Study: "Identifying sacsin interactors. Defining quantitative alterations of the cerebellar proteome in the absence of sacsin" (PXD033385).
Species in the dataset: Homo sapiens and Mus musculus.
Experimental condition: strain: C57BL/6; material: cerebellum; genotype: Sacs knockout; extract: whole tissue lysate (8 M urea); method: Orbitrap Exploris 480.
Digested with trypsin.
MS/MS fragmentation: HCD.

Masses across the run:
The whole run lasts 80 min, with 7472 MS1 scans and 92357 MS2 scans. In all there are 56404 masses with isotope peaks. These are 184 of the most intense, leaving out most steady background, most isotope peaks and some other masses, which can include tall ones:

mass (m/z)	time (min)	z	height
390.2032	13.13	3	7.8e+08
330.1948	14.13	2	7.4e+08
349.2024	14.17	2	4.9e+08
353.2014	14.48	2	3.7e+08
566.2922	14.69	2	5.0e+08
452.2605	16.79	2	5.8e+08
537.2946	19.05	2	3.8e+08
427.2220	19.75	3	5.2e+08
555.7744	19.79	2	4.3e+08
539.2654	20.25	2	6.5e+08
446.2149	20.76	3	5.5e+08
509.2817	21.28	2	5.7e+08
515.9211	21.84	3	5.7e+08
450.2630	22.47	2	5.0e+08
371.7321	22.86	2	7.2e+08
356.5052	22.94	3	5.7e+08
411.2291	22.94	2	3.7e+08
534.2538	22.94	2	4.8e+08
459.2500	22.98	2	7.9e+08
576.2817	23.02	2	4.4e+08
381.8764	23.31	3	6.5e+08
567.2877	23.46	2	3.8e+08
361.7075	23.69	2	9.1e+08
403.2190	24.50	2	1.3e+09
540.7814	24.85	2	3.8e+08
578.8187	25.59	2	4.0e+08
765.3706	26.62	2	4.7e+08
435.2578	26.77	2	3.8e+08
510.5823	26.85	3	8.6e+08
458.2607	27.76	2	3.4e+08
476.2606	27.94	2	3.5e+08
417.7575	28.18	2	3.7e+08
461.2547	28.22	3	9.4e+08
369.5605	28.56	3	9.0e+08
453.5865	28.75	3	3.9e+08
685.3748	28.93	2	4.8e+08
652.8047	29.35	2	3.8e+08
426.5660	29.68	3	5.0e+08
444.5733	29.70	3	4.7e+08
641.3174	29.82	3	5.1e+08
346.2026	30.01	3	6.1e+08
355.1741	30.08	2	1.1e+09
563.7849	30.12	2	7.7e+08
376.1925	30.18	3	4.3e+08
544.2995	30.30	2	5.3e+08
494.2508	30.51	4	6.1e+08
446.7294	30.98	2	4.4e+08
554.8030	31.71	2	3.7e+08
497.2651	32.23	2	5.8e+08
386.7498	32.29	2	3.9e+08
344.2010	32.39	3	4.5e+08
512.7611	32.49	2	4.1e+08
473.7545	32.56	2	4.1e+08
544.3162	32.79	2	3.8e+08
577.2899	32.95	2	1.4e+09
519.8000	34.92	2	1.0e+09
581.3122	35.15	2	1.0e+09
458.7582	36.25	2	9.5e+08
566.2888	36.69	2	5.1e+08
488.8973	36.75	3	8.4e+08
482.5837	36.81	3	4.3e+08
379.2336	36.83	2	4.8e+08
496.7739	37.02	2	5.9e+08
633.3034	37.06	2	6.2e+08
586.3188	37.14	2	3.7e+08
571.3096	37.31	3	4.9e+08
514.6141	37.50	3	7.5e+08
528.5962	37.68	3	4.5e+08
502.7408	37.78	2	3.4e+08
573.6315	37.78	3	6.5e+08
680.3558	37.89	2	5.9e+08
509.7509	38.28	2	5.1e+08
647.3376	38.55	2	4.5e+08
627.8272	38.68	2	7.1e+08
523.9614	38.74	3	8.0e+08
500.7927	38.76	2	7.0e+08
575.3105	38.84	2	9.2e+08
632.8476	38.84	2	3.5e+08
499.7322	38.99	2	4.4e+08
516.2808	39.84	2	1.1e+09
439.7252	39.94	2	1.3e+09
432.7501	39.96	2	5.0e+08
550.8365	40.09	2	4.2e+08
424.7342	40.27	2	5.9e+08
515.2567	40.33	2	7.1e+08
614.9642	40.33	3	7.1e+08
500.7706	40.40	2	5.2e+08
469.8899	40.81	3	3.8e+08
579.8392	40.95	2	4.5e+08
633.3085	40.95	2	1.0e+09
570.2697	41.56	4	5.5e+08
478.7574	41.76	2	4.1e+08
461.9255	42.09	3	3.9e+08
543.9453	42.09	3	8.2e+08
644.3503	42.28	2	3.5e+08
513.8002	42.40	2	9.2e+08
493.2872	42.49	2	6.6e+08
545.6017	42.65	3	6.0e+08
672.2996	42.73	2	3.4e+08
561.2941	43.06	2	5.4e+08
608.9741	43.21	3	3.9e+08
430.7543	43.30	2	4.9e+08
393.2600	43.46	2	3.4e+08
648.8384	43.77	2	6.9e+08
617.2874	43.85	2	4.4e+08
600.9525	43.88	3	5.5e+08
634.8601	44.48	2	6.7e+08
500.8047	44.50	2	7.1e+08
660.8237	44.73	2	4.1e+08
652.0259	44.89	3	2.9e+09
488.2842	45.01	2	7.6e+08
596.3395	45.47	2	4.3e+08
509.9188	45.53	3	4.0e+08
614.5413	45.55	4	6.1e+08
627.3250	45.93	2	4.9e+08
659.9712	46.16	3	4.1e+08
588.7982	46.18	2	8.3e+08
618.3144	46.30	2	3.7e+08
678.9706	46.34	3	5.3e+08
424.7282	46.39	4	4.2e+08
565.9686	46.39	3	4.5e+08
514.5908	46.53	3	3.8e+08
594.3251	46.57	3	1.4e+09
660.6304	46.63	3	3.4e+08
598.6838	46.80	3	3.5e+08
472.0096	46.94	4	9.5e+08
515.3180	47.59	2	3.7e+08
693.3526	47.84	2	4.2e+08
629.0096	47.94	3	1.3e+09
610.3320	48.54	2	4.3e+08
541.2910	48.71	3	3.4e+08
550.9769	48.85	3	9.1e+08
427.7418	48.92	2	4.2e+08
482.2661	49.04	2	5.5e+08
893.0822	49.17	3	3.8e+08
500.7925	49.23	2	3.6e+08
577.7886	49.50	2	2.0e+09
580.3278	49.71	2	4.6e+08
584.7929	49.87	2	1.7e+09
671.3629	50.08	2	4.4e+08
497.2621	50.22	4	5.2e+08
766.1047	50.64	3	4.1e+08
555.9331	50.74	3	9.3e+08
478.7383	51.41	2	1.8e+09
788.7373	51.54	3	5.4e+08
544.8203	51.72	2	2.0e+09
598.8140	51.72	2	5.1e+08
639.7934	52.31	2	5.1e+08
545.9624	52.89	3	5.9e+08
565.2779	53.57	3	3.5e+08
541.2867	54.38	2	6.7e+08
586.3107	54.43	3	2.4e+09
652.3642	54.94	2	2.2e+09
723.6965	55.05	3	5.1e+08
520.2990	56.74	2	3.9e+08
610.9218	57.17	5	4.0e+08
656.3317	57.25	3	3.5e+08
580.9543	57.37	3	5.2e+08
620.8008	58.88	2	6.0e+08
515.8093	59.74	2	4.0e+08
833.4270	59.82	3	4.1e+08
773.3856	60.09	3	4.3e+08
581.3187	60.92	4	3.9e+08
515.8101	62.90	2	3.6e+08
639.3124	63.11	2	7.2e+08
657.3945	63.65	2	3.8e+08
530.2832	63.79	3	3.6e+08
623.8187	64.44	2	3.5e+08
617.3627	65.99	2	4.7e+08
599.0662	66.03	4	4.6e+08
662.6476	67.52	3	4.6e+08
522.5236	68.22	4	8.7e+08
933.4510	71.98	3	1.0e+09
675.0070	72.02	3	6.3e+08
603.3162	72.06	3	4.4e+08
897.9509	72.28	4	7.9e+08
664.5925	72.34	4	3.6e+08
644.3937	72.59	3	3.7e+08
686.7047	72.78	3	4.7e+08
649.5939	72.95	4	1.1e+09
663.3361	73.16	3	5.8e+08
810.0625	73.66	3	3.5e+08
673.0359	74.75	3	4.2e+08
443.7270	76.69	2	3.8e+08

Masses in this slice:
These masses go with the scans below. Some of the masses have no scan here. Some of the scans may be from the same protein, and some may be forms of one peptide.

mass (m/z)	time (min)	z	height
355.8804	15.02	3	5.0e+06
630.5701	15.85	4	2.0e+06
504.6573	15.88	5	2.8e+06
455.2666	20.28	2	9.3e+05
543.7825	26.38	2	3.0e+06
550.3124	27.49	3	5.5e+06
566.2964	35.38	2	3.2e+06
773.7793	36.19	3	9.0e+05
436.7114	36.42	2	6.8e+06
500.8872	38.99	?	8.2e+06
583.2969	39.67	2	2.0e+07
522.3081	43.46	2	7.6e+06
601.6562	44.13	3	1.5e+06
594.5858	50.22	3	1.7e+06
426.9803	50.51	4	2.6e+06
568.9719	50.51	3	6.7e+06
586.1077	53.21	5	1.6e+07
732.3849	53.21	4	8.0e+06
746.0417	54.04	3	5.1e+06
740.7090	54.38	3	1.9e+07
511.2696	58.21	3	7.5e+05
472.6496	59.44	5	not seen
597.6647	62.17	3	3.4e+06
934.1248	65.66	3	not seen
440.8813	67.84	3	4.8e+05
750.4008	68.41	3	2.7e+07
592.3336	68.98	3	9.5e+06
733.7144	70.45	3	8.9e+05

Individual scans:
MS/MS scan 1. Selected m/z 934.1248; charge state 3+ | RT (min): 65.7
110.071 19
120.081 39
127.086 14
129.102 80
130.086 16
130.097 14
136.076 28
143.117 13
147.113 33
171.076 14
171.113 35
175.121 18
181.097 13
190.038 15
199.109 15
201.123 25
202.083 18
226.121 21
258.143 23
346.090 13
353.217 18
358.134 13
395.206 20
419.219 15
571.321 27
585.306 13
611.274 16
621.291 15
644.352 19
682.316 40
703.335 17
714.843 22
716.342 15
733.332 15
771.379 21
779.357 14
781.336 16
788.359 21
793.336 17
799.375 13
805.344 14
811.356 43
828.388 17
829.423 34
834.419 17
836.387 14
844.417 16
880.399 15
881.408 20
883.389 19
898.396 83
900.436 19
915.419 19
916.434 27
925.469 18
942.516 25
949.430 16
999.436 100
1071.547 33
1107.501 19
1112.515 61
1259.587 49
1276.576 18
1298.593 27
Proposed sequence: KLSEEEILENQDLFLTSEATDYGR
Confidence: very strong, 99%
Explained peaks: 120.081 Imm-F | 136.076 Imm-Y | 175.121 y1 | 201.123 int(LS) | 358.134 int(NQD) | 395.206 y3 | 611.274 y5 | 621.291 y11-H2O++ | 682.316 y6 | 714.843 b12++ | 716.342 b6 | 771.379 b13++ | 793.336 y7-H2O | 799.375 y14-H2O++ | 811.356 y7 | 829.423 b7 | 898.396 y8 | 942.516 b8 | 999.436 y9 | 1071.547 b9 | 1112.515 y10 | 1259.587 y11 | 1276.576 b22-NH3++

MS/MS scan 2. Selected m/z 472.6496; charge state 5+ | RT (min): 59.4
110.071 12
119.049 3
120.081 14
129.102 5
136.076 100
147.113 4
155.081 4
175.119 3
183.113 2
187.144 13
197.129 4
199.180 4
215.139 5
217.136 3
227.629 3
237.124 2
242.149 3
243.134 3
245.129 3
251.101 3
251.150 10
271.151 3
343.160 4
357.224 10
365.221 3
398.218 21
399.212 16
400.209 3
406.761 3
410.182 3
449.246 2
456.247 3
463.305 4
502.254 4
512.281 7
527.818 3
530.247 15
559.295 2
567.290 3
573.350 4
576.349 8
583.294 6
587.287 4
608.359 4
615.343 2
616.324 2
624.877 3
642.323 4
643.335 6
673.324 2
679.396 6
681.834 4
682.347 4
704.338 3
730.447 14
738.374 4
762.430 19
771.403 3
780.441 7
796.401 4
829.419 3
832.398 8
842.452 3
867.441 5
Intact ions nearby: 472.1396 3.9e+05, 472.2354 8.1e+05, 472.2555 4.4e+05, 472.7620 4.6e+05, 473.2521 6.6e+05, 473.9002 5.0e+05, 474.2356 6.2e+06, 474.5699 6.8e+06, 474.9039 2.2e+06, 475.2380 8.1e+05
Proposed sequence: NRQMLQLLMNHLANVANNHK
Confidence: very strong, 99%
Explained peaks: 110.071 Imm-H | 129.102 y1-H2O | 147.113 y1 | 271.151 b2 | 398.218 y3 | 399.212 b3 | 502.254 a4 | 530.247 b4 | 559.295 y10++ | 583.294 y5 | 615.343 a5 | 616.324 y11++ | 643.335 b5 | 673.324 y12-NH3++ | 681.834 y12++ | 738.374 y13++ | 771.403 b6 | 796.401 y7 | 867.441 y8

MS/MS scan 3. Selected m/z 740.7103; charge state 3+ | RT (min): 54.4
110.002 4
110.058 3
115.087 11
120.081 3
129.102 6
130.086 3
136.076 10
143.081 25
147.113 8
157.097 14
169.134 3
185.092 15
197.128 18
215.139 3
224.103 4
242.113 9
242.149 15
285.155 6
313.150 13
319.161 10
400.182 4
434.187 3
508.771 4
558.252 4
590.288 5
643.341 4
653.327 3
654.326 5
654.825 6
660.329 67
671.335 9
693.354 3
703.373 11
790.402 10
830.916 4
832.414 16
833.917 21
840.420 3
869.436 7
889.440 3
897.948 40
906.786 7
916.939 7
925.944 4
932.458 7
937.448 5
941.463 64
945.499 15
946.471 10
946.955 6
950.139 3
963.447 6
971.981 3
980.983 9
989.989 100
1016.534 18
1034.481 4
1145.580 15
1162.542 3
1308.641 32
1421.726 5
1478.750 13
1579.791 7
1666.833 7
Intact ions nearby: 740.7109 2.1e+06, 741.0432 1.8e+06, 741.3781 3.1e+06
Proposed sequence: AAVPSGASTGIYEALELRDGDK
Confidence: very strong, 99%
Explained peaks: 115.087 a2 | 129.102 y1-H2O | 130.086 y1-NH3 | 136.076 Imm-Y | 143.081 b2 | 147.113 y1 | 157.097 int(PS-CO) | 169.134 int(VP-CO) | 185.092 int(PS) | 197.128 int(VP) | 224.103 int(PSG-H2O) | 242.113 int(PSG) | 242.149 b3 | 313.150 int(PSGA) | 319.161 y3 | 400.182 int(PSGAS) | 434.187 y4 | 508.771 y9++ | 590.288 y5 | 654.825 y11++ | 660.329 y19+++ | 693.354 y20+++ | 703.373 y6 | 790.402 y14++ | 832.414 y7 | 833.917 y15++ | 869.436 y16++ | 889.440 y17-NH3++ | 897.948 y17++ | 932.458 y18-H2O++ | 941.463 y18++ | 945.499 y8 | 980.983 y19-H2O++ | 989.989 y19++ | 1016.534 y9 | 1145.580 y10 | 1308.641 y11 | 1421.726 y12 | 1478.750 y13 | 1579.791 y14 | 1666.833 y15

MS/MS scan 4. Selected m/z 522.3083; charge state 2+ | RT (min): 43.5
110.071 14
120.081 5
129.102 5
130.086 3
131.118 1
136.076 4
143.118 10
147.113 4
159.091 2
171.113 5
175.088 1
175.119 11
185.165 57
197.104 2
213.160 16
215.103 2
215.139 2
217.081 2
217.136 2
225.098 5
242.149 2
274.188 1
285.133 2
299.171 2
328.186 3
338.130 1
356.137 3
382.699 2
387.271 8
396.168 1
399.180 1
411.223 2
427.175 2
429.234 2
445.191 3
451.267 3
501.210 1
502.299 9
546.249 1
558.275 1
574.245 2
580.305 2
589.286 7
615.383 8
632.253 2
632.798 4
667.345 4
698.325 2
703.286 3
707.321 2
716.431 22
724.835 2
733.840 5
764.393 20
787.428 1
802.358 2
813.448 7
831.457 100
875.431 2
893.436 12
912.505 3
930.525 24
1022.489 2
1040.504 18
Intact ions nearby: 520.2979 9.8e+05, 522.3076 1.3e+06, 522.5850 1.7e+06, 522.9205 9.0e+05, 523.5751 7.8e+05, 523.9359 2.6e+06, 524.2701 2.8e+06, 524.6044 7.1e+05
Proposed sequence: IVDTIDIVR
Confidence: very strong, 99%
Explained peaks: 175.119 y1 | 185.165 a2 | 213.160 b2 | 215.103 int(VD) | 215.139 int(TI) | 217.081 int(DT) | 274.188 y2 | 328.186 b3 | 387.271 y3 | 411.223 b4-H2O | 429.234 b4 | 445.191 int(DTID) | 502.299 y4 | 615.383 y5 | 716.431 y6 | 813.448 y7-H2O | 831.457 y7 | 930.525 y8
Further peaks fit a co-eluting peptide: VAMSHFEPSEYIR (3+), giving 171.113 b2 | 451.267 y3 | 580.305 y4 | 667.345 y5 | 764.393 y6 | 802.358 b7 | 893.436 y7 | 1040.504 y8

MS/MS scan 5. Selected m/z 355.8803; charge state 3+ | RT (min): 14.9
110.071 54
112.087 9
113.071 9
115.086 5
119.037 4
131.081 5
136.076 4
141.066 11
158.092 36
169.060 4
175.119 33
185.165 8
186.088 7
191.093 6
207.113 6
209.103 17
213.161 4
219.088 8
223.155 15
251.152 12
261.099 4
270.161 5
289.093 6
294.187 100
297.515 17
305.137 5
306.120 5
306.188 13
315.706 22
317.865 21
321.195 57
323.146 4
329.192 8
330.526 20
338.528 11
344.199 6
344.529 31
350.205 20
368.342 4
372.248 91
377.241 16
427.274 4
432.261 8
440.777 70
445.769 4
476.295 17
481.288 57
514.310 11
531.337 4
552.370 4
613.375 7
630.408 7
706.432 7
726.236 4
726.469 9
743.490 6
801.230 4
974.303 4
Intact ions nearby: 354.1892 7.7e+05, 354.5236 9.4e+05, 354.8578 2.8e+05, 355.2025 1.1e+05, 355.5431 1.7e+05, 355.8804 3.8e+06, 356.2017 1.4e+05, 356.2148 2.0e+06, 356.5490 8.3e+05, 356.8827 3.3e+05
Proposed sequence: NAHLVSLRR
Confidence: very strong, 99%
Explained peaks: 110.071 Imm-H | 112.087 Imm-R-NH3 | 158.092 a2 | 169.060 b2-NH3 | 175.119 y1 | 185.165 int(LV-CO) | 186.088 b2 | 209.103 int(AH) | 213.161 int(LV) | 223.155 int(HL-CO) | 251.152 int(HL) | 294.187 y7+++ | 305.137 b3-H2O | 306.120 b3-NH3 | 315.706 y5++ | 317.865 y8+++ | 323.146 b3 | 350.205 parent-NH3+++ | 372.248 y6++ | 427.274 y3-NH3 | 432.261 y7-NH3++ | 440.777 y7++ | 476.295 y8++ | 514.310 y4-NH3 | 531.337 y4 | 613.375 y5-NH3 | 630.408 y5 | 743.490 y6

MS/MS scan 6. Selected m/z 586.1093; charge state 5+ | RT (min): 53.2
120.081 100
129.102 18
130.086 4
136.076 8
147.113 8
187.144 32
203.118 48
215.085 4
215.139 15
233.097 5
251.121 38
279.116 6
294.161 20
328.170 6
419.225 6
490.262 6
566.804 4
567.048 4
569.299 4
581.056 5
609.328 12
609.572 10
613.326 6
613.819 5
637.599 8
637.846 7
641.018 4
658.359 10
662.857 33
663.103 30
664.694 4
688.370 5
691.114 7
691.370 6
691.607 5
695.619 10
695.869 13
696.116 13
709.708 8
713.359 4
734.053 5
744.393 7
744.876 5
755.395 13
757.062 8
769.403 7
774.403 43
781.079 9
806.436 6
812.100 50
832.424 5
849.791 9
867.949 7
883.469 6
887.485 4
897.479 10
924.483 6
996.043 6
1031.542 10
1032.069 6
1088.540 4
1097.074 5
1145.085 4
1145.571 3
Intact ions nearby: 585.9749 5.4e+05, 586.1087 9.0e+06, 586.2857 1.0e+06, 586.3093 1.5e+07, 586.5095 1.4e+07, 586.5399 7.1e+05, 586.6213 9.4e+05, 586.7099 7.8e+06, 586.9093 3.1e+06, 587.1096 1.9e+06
Proposed sequence: FMTLLGHSRPIWYVGRDPAAAPATGNK
Confidence: very strong, 99%
Explained peaks: 120.081 Imm-F | 129.102 y1-H2O | 130.086 y1-NH3 | 136.076 Imm-Y | 147.113 y1 | 187.144 int(TL-CO) | 215.085 int(MT-H2O) | 215.139 int(TL) | 233.097 int(MT) | 251.121 a2 | 279.116 b2 | 294.161 y6++ | 419.225 y4 | 490.262 y5 | 569.299 y6-H2O | 613.326 y13++ | 658.359 y7 | 662.857 y14++ | 709.708 b18+++ | 744.393 y15++ | 755.395 y21+++ | 757.062 b20+++ | 774.403 y22+++ | 812.100 y23+++ | 849.791 y24+++ | 883.469 y25+++ | 897.479 y10

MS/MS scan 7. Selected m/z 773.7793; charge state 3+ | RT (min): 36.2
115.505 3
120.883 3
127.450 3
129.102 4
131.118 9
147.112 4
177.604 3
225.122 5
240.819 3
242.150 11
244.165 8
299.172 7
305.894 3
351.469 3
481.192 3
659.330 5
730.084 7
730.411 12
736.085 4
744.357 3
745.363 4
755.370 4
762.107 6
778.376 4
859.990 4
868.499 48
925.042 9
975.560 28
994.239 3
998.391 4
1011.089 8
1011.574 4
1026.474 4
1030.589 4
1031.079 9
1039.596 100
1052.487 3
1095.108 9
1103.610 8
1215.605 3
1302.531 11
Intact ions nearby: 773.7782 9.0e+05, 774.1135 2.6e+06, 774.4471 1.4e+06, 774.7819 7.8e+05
Proposed sequence: IQGATIPINQARPNRNLTLTK
Confidence: strong, 90%
Explained peaks: 129.102 y1-H2O | 147.112 y1 | 225.122 b2-NH3 | 242.150 b2 | 299.172 b3 | 736.085 y20+++ | 859.990 y15-NH3++ | 868.499 y15++ | 925.042 y16++ | 975.560 y17++ | 1011.089 y18++ | 1030.589 y19-H2O++ | 1031.079 y19-NH3++ | 1039.596 y19++ | 1095.108 y20-NH3++ | 1103.610 y20++

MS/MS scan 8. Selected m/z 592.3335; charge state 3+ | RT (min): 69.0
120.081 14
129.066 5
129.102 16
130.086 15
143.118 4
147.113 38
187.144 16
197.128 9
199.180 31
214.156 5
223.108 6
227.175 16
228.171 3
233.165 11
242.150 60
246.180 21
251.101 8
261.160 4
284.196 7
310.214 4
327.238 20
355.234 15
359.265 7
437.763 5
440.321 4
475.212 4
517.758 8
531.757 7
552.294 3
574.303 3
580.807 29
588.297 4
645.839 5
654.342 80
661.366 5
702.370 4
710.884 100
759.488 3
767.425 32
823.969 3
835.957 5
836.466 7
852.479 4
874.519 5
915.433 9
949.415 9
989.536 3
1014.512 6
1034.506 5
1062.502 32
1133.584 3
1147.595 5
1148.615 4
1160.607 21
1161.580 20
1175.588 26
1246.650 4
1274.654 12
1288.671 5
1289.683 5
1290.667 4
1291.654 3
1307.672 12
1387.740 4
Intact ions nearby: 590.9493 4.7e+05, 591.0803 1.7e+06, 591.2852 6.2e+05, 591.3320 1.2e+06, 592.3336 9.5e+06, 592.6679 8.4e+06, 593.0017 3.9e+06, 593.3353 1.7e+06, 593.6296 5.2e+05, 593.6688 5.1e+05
Proposed sequence: AGLILFGNDDRMLLVK
Confidence: very strong, 99%
Explained peaks: 120.081 Imm-F | 129.066 b2 | 129.102 y1-H2O | 130.086 y1-NH3 | 147.113 y1 | 199.180 int(LI-CO) | 214.156 a3 | 227.175 int(LI) | 228.171 y2-H2O | 233.165 int(LF-CO) | 242.150 b3 | 246.180 y2 | 261.160 int(LF) | 284.196 int(GLI) | 327.238 a4 | 355.234 b4 | 359.265 y3 | 437.763 y7++ | 552.294 y9++ | 580.807 y10++ | 654.342 y11++ | 702.370 y12-NH3++ | 710.884 y12++ | 759.488 y6 | 767.425 y13++ | 823.969 y14++ | 852.479 y15++ | 874.519 y7 | 989.536 y8 | 1160.607 y10 | 1307.672 y11

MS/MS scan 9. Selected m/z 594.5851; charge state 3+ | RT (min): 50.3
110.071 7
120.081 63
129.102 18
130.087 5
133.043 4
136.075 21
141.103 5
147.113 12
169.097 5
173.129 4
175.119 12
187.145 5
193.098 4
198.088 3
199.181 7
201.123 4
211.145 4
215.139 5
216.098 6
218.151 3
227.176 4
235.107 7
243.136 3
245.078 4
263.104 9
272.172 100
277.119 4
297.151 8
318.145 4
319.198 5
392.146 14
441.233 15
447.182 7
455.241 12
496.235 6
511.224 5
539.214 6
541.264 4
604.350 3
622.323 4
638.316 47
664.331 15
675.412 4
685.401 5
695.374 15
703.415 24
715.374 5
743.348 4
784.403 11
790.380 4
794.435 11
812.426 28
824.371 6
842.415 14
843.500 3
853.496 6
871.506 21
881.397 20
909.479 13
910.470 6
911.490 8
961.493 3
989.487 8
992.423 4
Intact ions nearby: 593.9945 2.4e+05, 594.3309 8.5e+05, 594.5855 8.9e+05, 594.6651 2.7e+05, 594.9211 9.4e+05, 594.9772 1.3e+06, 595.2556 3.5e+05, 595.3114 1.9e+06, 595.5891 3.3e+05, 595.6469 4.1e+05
Proposed sequence: FDEFFSQGC(cam)APGYEK
Confidence: very strong, 99%
Explained peaks: 120.081 Imm-F | 129.102 y1-H2O | 130.087 y1-NH3 | 133.043 Imm-C(cam) | 136.075 Imm-Y | 147.113 y1 | 235.107 a2 | 263.104 b2 | 297.151 y5++ | 318.145 int(PGY) | 392.146 b3 | 496.235 y4 | 511.224 a4 | 539.214 b4 | 664.331 y6 | 824.371 y7 | 881.397 y8 | 992.423 y9-NH3
Further peaks fit a co-eluting peptide: KIQFSVPAPPSQLDPR (3+), giving 175.119 y1 | 272.172 y2 | 604.350 b5 | 703.415 b6 | 715.374 y6 | 812.426 y7 | 871.506 b8 | 909.479 y8

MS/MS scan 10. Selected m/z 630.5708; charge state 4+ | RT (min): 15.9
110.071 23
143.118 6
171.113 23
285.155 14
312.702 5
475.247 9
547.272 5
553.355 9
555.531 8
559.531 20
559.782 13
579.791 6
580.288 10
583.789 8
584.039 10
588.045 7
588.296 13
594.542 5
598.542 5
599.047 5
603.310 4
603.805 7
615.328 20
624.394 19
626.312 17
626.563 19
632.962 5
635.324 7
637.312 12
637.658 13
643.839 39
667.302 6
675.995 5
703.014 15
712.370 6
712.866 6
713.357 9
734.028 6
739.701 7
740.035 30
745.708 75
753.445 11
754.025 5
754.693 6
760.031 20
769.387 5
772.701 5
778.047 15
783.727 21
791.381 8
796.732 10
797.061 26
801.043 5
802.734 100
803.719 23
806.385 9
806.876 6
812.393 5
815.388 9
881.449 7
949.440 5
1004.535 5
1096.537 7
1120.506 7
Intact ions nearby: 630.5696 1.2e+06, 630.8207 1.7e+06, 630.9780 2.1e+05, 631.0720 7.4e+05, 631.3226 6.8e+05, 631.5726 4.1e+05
Proposed sequence: IGNPLDRDTNHGPQNHEAHLRK
Confidence: very strong, 99%
Explained peaks: 110.071 Imm-H | 143.118 a2 | 171.113 b2 | 285.155 b3 | 312.702 y5++ | 475.247 y12+++ | 553.355 y4 | 559.531 y19++++ | 559.782 y19++++ 13C | 588.045 y20++++ | 588.296 y20++++ 13C | 615.328 y10++ | 624.394 y5 | 626.312 parent-NH3++++ | 626.563 parent-NH3++++ 13C | 635.324 y11-NH3++ | 637.312 y16+++ | 643.839 y11++ | 712.370 y12++ | 712.866 y12++ 13C | 713.357 y18+++ | 745.708 y19+++ | 753.445 y6 | 769.387 y13++ | 783.727 y20+++ | 802.734 y21+++ | 806.385 b15-H2O++ | 806.876 b15-NH3++ | 815.388 b15++ | 881.449 b8 | 1004.535 y8 | 1096.537 b10

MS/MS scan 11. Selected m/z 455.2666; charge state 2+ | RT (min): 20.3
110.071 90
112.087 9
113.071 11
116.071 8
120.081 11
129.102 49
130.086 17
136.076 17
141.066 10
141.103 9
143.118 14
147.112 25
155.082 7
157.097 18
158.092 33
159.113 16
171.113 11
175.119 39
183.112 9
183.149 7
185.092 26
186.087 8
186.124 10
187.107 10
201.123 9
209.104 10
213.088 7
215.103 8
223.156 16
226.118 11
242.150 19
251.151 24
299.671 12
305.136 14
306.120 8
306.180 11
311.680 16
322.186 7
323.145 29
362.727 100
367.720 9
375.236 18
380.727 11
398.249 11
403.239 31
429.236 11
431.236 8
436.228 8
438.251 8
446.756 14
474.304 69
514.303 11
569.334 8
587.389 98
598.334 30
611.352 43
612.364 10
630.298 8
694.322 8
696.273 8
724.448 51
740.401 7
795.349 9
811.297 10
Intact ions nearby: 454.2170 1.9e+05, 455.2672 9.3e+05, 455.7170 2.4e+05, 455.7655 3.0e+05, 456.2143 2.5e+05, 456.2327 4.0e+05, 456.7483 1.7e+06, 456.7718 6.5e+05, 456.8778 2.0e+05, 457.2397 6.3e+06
Against scan 5, this peptide measures about 156.10 Da lighter. The peaks in common include that scan's b2, b3 and y1. Shifted by that mass, divided by the ion's charge: that scan's y4 to 375.236 (y3 here), y5 to 474.304 (y4 here), y6 to 587.389 (y5 here), y7++ to 362.727 (y6++ here), y8++ to 398.249 (y7++ here).
Proposed sequence: NAHLVSLR
Confidence: very strong, 99%
Explained peaks: 110.071 Imm-H | 112.087 Imm-R-NH3 | 158.092 a2 | 159.113 int(VS-CO) | 175.119 y1 | 183.112 int(SL-H2O) | 186.087 b2 | 187.107 int(VS) | 201.123 int(SL) | 209.104 int(AH) | 223.156 int(HL-CO) | 251.151 int(HL) | 305.136 b3-H2O | 306.120 b3-NH3 | 322.186 int(AHL) | 323.145 b3 | 362.727 y6++ | 375.236 y3 | 398.249 y7++ | 436.228 b4 | 446.756 parent-NH3++ | 474.304 y4 | 587.389 y5 | 724.448 y6

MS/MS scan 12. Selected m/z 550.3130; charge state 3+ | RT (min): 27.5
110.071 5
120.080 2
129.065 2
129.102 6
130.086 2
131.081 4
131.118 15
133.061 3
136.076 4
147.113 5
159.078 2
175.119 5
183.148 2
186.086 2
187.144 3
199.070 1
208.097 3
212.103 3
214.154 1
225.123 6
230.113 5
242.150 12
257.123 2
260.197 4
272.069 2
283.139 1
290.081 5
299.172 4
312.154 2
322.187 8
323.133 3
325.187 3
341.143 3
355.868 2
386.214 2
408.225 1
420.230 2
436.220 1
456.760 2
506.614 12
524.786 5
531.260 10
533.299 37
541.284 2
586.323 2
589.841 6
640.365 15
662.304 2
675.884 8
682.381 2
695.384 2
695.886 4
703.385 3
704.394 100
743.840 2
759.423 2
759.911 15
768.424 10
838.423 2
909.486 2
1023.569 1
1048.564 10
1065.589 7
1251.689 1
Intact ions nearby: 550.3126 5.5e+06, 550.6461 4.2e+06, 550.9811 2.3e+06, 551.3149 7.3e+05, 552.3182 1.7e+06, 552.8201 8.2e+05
Compared with scan 7, the neutral mass is about 670.40 Da lighter. Shared peaks include that scan's b2 and b3. Shifted by that mass, divided by the ion's charge: scan 7's y15++ to 533.299 (y9++ here), y16++ to 589.841 (y10++ here), y17++ to 640.365 (y11++ here), y18++ to 675.884 (y12++ here), y19++ to 704.394 (y13++ here).
Proposed sequence: IQGATIPINQARPNR
Confidence: very strong, 99%
Explained peaks: 129.065 int(GA) | 175.119 y1 | 186.086 int(QG) | 212.103 int(PN) | 214.154 a2 | 225.123 b2-NH3 | 230.113 int(GAT) | 242.150 b2 | 257.123 int(QGA) | 299.172 b3 | 325.187 int(PIN) | 386.214 y3 | 524.786 y9-NH3++ | 533.299 y9++ | 589.841 y10++ | 640.365 y11++ | 675.884 y12++ | 695.384 y13-H2O++ | 695.886 y13-NH3++ | 704.394 y13++ | 759.423 y14-H2O++ | 759.911 y14-NH3++ | 768.424 y14++ | 838.423 y7-NH3 | 1048.564 y9-NH3 | 1065.589 y9

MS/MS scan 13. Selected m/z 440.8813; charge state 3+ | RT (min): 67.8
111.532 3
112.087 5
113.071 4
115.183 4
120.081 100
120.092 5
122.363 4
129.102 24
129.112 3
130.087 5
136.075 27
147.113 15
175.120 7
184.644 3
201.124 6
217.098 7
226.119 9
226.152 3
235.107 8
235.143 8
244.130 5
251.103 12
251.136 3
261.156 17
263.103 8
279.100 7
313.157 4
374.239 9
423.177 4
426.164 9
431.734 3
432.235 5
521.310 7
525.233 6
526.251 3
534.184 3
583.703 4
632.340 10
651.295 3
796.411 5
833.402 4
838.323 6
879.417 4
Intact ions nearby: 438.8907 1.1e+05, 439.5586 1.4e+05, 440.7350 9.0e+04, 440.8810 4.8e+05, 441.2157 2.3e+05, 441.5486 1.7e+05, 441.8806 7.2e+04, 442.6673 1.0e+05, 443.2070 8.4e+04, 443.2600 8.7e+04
Proposed sequence: FDYVM(ox)QFLNK
Confidence: very strong, 99%
Explained peaks: 120.081 Imm-F | 129.102 y1-H2O | 130.087 y1-NH3 | 136.075 Imm-Y | 147.113 y1 | 235.107 a2 | 244.130 y2-NH3 | 261.156 y2 | 263.103 b2 | 374.239 y3 | 426.164 b3 | 521.310 y4 | 525.233 b4 | 632.340 y5-NH3

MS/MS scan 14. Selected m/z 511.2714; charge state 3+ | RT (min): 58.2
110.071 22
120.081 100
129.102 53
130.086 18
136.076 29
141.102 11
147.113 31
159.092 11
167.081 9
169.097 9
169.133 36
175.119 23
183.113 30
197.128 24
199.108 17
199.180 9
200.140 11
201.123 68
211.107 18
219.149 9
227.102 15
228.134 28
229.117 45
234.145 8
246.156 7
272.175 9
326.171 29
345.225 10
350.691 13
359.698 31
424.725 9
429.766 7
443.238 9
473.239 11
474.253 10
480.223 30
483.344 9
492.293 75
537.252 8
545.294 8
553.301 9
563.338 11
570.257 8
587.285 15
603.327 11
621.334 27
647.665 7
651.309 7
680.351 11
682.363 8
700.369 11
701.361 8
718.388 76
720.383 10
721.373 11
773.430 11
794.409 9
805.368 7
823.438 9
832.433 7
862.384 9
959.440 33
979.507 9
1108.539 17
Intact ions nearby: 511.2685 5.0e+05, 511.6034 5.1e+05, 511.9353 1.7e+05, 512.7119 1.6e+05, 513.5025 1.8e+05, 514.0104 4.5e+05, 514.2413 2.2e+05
Proposed sequence: INPVEFNPEFVAR
Confidence: strong, 90%
Explained peaks: 120.081 Imm-F | 169.133 int(PV-CO) | 175.119 y1 | 197.128 int(PV) | 199.108 int(PE-CO) | 200.140 a2 | 201.123 int(VE-CO) | 211.107 b2-NH3 | 227.102 int(PE) | 228.134 b2 | 229.117 int(VE) | 246.156 y2 | 326.171 int(PVE) | 345.225 y3 | 350.691 y6-H2O++ | 359.698 y6++ | 473.239 int(PVEF) | 492.293 y4 | 553.301 b5 | 587.285 int(PVEFN) | 603.327 y5-H2O | 621.334 y5 | 700.369 b6 | 701.361 y6-NH3 | 718.388 y6 | 832.433 y7 | 979.507 y8 | 1108.539 y9

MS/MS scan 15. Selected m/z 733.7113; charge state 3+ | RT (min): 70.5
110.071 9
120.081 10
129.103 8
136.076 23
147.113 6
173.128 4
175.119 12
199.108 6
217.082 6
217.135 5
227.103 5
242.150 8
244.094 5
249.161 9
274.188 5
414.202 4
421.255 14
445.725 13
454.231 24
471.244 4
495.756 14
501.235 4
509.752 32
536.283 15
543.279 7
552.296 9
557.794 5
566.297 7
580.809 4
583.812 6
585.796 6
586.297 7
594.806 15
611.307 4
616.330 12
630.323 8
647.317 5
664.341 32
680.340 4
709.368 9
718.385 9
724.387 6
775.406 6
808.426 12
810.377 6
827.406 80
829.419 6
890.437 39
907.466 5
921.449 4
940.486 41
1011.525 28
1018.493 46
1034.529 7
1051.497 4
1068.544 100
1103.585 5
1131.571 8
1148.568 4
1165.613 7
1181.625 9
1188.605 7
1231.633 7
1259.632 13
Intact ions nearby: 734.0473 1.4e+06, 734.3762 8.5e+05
Proposed sequence: PSRYITGDQLGALYQDFVR
Confidence: very strong, 99%
Explained peaks: 120.081 Imm-F | 136.076 Imm-Y | 175.119 y1 | 242.150 int(QL) | 244.094 int(DQ) | 274.188 y2 | 414.202 y6++ | 421.255 y3 | 445.725 b8++ | 501.235 b9-NH3++ | 509.752 b9++ | 536.283 y4 | 566.297 b10++ | 585.796 b11-H2O++ | 586.297 b11-NH3++ | 594.806 b11++ | 630.323 b12++ | 647.317 y5-NH3 | 664.341 y5 | 718.385 b6 | 775.406 b7 | 810.377 y6-NH3 | 827.406 y6 | 890.437 b8 | 921.449 y16-NH3++ | 940.486 y7 | 1011.525 y8 | 1018.493 b9 | 1068.544 y9 | 1103.585 a10 | 1131.571 b10 | 1181.625 y10 | 1188.605 b11 | 1259.632 b12

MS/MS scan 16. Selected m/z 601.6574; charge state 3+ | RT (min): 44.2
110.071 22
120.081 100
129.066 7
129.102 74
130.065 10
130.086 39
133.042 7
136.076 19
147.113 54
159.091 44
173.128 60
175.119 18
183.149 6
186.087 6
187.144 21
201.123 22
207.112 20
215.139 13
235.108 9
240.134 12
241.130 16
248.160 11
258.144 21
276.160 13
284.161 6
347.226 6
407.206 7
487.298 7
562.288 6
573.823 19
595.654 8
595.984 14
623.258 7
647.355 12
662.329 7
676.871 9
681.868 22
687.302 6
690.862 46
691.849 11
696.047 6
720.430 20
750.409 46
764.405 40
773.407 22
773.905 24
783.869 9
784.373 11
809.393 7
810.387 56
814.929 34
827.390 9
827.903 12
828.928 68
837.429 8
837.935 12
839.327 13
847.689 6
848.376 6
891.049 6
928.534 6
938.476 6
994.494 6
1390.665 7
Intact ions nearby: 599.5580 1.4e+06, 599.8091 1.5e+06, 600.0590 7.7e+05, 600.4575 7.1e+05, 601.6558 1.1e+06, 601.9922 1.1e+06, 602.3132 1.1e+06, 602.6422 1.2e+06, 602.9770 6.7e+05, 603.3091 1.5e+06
Proposed sequence: TRPQAPRLPEFSFEK
Confidence: strong, 90%
Explained peaks: 120.081 Imm-F | 129.102 y1-H2O | 130.086 y1-NH3 | 147.113 y1 | 241.130 b2-NH3 | 258.144 y2-H2O | 276.160 y2 | 573.823 b10++ | 595.654 parent-H2O+++ | 595.984 parent-NH3+++ | 647.355 b11++ | 681.868 b12-H2O++ | 764.405 b13++ | 773.407 y13++ | 773.905 y13++ 13C | 828.928 b14++

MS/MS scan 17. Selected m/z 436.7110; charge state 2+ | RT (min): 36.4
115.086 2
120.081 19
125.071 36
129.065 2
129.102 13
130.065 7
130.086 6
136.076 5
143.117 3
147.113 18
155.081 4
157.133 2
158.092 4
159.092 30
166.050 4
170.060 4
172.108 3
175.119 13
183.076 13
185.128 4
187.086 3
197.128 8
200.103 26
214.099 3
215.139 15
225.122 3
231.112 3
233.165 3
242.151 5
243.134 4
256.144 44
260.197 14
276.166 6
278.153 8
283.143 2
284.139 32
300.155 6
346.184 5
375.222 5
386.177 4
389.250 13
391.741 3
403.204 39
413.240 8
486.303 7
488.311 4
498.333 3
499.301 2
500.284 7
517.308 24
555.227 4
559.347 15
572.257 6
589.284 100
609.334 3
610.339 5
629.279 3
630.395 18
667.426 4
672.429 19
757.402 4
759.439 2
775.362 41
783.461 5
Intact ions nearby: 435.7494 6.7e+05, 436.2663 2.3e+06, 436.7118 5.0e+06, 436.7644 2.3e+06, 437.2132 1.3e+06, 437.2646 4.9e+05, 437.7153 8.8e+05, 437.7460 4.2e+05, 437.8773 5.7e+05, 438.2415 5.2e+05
Proposed sequence: PWWGGGGR
Confidence: very strong, 99%
Explained peaks: 158.092 y1-NH3 | 159.092 Imm-W | 175.119 y1 | 256.144 a2 | 284.139 b2 | 346.184 y4 | 386.177 y5-NH3 | 403.204 y5 | 572.257 y6-NH3 | 589.284 y6 | 775.362 y7

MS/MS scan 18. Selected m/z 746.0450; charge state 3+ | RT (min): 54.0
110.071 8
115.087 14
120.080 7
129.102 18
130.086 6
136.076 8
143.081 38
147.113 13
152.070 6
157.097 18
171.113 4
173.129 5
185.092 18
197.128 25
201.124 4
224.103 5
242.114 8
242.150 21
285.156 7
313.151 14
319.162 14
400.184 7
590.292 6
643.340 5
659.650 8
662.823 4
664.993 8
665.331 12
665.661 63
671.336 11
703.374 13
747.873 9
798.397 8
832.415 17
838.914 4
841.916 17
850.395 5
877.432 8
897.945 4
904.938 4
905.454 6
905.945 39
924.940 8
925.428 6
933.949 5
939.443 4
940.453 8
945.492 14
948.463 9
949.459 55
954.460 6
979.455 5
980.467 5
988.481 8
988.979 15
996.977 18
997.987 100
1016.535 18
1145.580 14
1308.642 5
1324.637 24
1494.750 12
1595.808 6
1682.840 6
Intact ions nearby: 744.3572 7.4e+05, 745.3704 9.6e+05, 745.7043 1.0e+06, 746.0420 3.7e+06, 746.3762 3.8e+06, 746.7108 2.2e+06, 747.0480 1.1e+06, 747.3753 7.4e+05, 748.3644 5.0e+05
Proposed sequence: none found

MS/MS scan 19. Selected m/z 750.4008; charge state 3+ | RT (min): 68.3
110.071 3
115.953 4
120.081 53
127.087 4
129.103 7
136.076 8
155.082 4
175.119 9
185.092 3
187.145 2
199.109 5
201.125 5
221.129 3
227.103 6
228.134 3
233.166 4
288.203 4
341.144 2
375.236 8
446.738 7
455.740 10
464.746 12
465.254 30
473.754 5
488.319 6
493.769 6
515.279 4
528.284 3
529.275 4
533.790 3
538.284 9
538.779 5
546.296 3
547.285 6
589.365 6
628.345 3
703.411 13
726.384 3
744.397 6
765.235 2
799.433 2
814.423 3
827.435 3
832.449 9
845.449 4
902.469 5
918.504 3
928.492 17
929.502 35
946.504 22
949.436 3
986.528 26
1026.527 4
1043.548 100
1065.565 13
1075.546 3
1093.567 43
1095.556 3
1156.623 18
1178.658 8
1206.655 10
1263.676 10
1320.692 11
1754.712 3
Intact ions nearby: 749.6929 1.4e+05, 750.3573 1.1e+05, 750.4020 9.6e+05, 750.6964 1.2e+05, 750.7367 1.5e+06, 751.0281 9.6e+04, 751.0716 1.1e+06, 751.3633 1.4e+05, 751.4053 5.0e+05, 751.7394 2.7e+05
Proposed sequence: EFRLPTTTFIGGPENTLSLR
Confidence: very strong, 99%
Explained peaks: 120.081 Imm-F | 127.087 int(GP-CO) | 155.082 int(GP) | 175.119 y1 | 199.109 int(PT) | 201.125 int(LS) | 227.103 int(PE) | 228.134 int(IGG) | 288.203 y2 | 341.144 int(PEN) | 375.236 y3 | 464.746 b8-H2O++ | 465.254 y8++ | 473.754 b8++ | 488.319 y4 | 493.769 y9++ | 528.284 b4-H2O | 529.275 b4-NH3 | 538.284 b9-H2O++ | 538.779 b9-NH3++ | 546.296 b4 | 547.285 b9++ | 589.365 y5 | 703.411 y6 | 726.384 b6-H2O | 744.397 b6 | 827.435 b7-H2O | 832.449 y7 | 845.449 b7 | 918.504 a8 | 928.492 b8-H2O | 929.502 y8 | 946.504 b8 | 986.528 y9 | 1026.527 y10-NH3 | 1043.548 y10 | 1065.565 a9 | 1075.546 b9-H2O | 1093.567 b9 | 1156.623 y11 | 1178.658 a10 | 1206.655 b10 | 1263.676 b11 | 1320.692 b12

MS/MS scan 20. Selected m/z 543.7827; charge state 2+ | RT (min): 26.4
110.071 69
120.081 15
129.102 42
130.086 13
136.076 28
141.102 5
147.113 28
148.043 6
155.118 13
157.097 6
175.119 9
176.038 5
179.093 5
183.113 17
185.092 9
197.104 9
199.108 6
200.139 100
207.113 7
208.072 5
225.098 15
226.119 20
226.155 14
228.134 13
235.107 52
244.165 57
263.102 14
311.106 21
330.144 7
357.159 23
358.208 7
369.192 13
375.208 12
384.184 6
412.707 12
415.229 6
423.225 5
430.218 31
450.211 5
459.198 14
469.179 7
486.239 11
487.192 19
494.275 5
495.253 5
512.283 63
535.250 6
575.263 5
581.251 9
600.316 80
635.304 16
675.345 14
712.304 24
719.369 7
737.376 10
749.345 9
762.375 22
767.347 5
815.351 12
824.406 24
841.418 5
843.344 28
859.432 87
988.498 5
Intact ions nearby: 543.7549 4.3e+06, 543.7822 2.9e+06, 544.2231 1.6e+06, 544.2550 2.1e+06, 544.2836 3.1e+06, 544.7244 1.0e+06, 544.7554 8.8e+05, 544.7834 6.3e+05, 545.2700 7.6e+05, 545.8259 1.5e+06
Proposed sequence: NLPSYPGPNK
Confidence: strong, 95%
Explained peaks: 129.102 y1-H2O | 130.086 y1-NH3 | 136.076 Imm-Y | 147.113 y1 | 200.139 a2 | 228.134 b2 | 358.208 y3 | 415.229 y4 | 430.218 y8++ | 495.253 y5-NH3 | 512.283 y5 | 675.345 y6 | 762.375 y7 | 841.418 y8-H2O | 859.432 y8
Further peaks fit a co-eluting peptide: DFSHPQMPK (2+), giving 244.165 y2 | 263.102 b2 | 375.208 y3 | 487.192 b4 | 600.316 y5 | 712.304 b6 | 737.376 y6 | 824.406 y7 | 843.344 b7

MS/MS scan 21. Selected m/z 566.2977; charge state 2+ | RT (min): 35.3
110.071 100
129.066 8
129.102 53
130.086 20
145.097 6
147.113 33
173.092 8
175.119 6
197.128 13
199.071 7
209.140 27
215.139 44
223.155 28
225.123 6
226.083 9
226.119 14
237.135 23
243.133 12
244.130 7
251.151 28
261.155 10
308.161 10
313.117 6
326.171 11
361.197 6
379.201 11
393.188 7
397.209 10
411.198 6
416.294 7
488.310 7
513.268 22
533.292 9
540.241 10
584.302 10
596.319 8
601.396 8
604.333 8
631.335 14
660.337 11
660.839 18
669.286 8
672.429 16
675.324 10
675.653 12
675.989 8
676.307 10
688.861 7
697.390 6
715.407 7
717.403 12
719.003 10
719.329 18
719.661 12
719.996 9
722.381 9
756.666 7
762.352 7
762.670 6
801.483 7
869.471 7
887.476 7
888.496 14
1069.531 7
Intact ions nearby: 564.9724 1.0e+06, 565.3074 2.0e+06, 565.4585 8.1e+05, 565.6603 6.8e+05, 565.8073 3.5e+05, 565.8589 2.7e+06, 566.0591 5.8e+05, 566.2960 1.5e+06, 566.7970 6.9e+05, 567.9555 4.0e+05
Proposed sequence: ENSEALELVK
Confidence: strong, 90%
Explained peaks: 129.102 y1-H2O | 130.086 y1-NH3 | 147.113 y1 | 226.083 b2-H2O | 313.117 b3-H2O | 488.310 y4 | 601.396 y5 | 672.429 y6 | 801.483 y7 | 888.496 y8

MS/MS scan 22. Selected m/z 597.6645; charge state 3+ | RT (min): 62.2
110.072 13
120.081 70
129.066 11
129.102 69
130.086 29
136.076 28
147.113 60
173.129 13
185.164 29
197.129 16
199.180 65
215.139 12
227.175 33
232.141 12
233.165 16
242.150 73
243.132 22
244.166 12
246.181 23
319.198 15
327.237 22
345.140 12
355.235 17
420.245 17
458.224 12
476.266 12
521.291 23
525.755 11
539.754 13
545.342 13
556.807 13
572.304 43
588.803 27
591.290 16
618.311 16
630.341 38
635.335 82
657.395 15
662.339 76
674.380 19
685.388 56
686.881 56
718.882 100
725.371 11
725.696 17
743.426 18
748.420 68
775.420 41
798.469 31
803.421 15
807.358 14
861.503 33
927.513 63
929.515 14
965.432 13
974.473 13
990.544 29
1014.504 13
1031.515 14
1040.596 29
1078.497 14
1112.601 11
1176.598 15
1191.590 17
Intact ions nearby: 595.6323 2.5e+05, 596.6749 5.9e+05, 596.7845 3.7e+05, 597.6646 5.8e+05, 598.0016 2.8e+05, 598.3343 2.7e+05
Relative to scan 8, the neutral mass is about 15.99 Da heavier. Recurring here: scan 8's b2, b3, b4, y1 and y2. Moved by the same mass, divided by the ion's charge: that scan's y10 to 1176.598, y10++ to 588.803, y11++ to 662.339, y12++ to 718.882, y13++ to 775.420.
Proposed sequence: AGLILFGNDDRM(ox)LLVK
Confidence: strong, 90%
Explained peaks: 120.081 Imm-F | 129.066 b2 | 129.102 y1-H2O | 130.086 y1-NH3 | 147.113 y1 | 242.150 b3 | 246.181 y2 | 327.237 a4 | 355.235 b4 | 556.807 y10-CH4SO++ | 588.803 y10++ | 630.341 y11-CH4SO++ | 662.339 y11++ | 686.881 y12-CH4SO++ | 718.882 y12++ | 743.426 y13-CH4SO++ | 775.420 y13++ | 1112.601 y10-CH4SO | 1176.598 y10

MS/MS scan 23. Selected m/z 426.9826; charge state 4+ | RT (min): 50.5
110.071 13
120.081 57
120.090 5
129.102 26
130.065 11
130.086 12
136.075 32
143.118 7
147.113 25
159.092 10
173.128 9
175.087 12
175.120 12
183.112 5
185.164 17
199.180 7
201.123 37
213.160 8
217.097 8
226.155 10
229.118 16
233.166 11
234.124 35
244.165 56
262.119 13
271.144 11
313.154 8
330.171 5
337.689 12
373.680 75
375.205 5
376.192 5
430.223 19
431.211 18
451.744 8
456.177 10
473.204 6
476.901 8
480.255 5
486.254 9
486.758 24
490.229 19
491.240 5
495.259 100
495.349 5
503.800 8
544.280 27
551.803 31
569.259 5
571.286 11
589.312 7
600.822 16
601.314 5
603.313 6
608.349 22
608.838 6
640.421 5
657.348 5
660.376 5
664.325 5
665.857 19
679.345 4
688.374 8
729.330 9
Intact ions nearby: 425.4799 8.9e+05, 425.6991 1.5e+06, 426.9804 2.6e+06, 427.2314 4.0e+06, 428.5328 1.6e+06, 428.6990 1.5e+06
Proposed sequence: NFLDLISSSGRRDPK
Confidence: very strong, 99%
Explained peaks: 120.081 Imm-F | 129.102 y1-H2O | 130.086 y1-NH3 | 147.113 y1 | 173.128 int(IS-CO) | 183.112 int(IS-H2O) | 201.123 int(IS) | 226.155 y2-H2O | 229.118 int(LD) | 234.124 a2 | 244.165 y2 | 262.119 b2 | 375.205 b3 | 451.744 y8++ | 473.204 b4-NH3 | 486.254 y9-H2O++ | 490.229 b4 | 495.259 y9++ | 551.803 y10++ | 603.313 b5 | 608.349 y11++ | 657.348 y12-NH3++ | 665.857 y12++

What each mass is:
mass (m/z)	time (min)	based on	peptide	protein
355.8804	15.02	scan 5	NAHLVSLRR	Ogdhl
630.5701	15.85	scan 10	IGNPLDRDTNHGPQNHEAHLRK	Aldh1l1
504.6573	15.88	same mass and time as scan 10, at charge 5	IGNPLDRDTNHGPQNHEAHLRK	Aldh1l1
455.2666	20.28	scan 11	NAHLVSLR	Ogdhl
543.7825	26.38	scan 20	NLPSYPGPNK	Rasa3
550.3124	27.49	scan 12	IQGATIPINQARPNR	Aldh1l1
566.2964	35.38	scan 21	ENSEALELVK	Eno2
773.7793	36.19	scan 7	IQGATIPINQARPNRNLTLTK	Aldh1l1
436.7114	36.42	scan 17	PWWGGGGR	Gls
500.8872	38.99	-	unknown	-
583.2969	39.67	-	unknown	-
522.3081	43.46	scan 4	IVDTIDIVR	Pitpnm1
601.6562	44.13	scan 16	TRPQAPRLPEFSFEK	Lnpk
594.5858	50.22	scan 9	FDEFFSQGC(cam)APGYEK	Tf
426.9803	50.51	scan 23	NFLDLISSSGRRDPK	Rasa3
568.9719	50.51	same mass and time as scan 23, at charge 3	NFLDLISSSGRRDPK	Rasa3
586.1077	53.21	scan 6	FMTLLGHSRPIWYVGRDPAAAPATGNK	Ogdhl
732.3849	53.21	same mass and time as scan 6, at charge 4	FMTLLGHSRPIWYVGRDPAAAPATGNK	Ogdhl
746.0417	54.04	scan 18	unknown	-
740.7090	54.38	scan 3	AAVPSGASTGIYEALELRDGDK	Eno2 (or a close relative)
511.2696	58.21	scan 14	INPVEFNPEFVAR	Trmt112
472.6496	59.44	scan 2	NRQMLQLLMNHLANVANNHK	Arhgap26
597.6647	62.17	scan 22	AGLILFGNDDRM(ox)LLVK	Aldh1l1
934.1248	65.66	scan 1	KLSEEEILENQDLFLTSEATDYGR	Rcn2
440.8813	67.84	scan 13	FDYVM(ox)QFLNK	Gls
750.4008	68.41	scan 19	EFRLPTTTFIGGPENTLSLR	Ogdhl
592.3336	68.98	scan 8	AGLILFGNDDRMLLVK	Aldh1l1
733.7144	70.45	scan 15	PSRYITGDQLGALYQDFVR	Eno2

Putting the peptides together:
- Scans 3, 15 and 21: 3 peptides of Gamma-enolase (Eno2, P17183). These scans cover residues 33-54, 219-228 and 267-285 of its 434 residues. 1 of the peptides could also come from a close relative.
- Scans 5, 6, 11 and 19: 4 peptides of 2-oxoglutarate dehydrogenase-like, mitochondrial (Ogdhl, B2RXT3). These scans cover residues 172-191 and 959-994 of its 1010 residues.
- Scans 7, 8, 10, 12 and 22: 4 peptides of Cytosolic 10-formyltetrahydrofolate dehydrogenase (Aldh1l1, Q8R0Y6). These scans cover residues 275-290, 540-560 and 736-757 of its 902 residues.
- Scans 13 and 17: 2 peptides of Glutaminase kidney isoform, mitochondrial (Gls, D3Z7P3). These scans cover residues 56-63 and 360-369 of its 674 residues.
- Scans 20 and 23: 2 peptides of Ras GTPase-activating protein 3 (Rasa3, Q60790). These scans cover residues 23-32 and 556-570 of its 834 residues.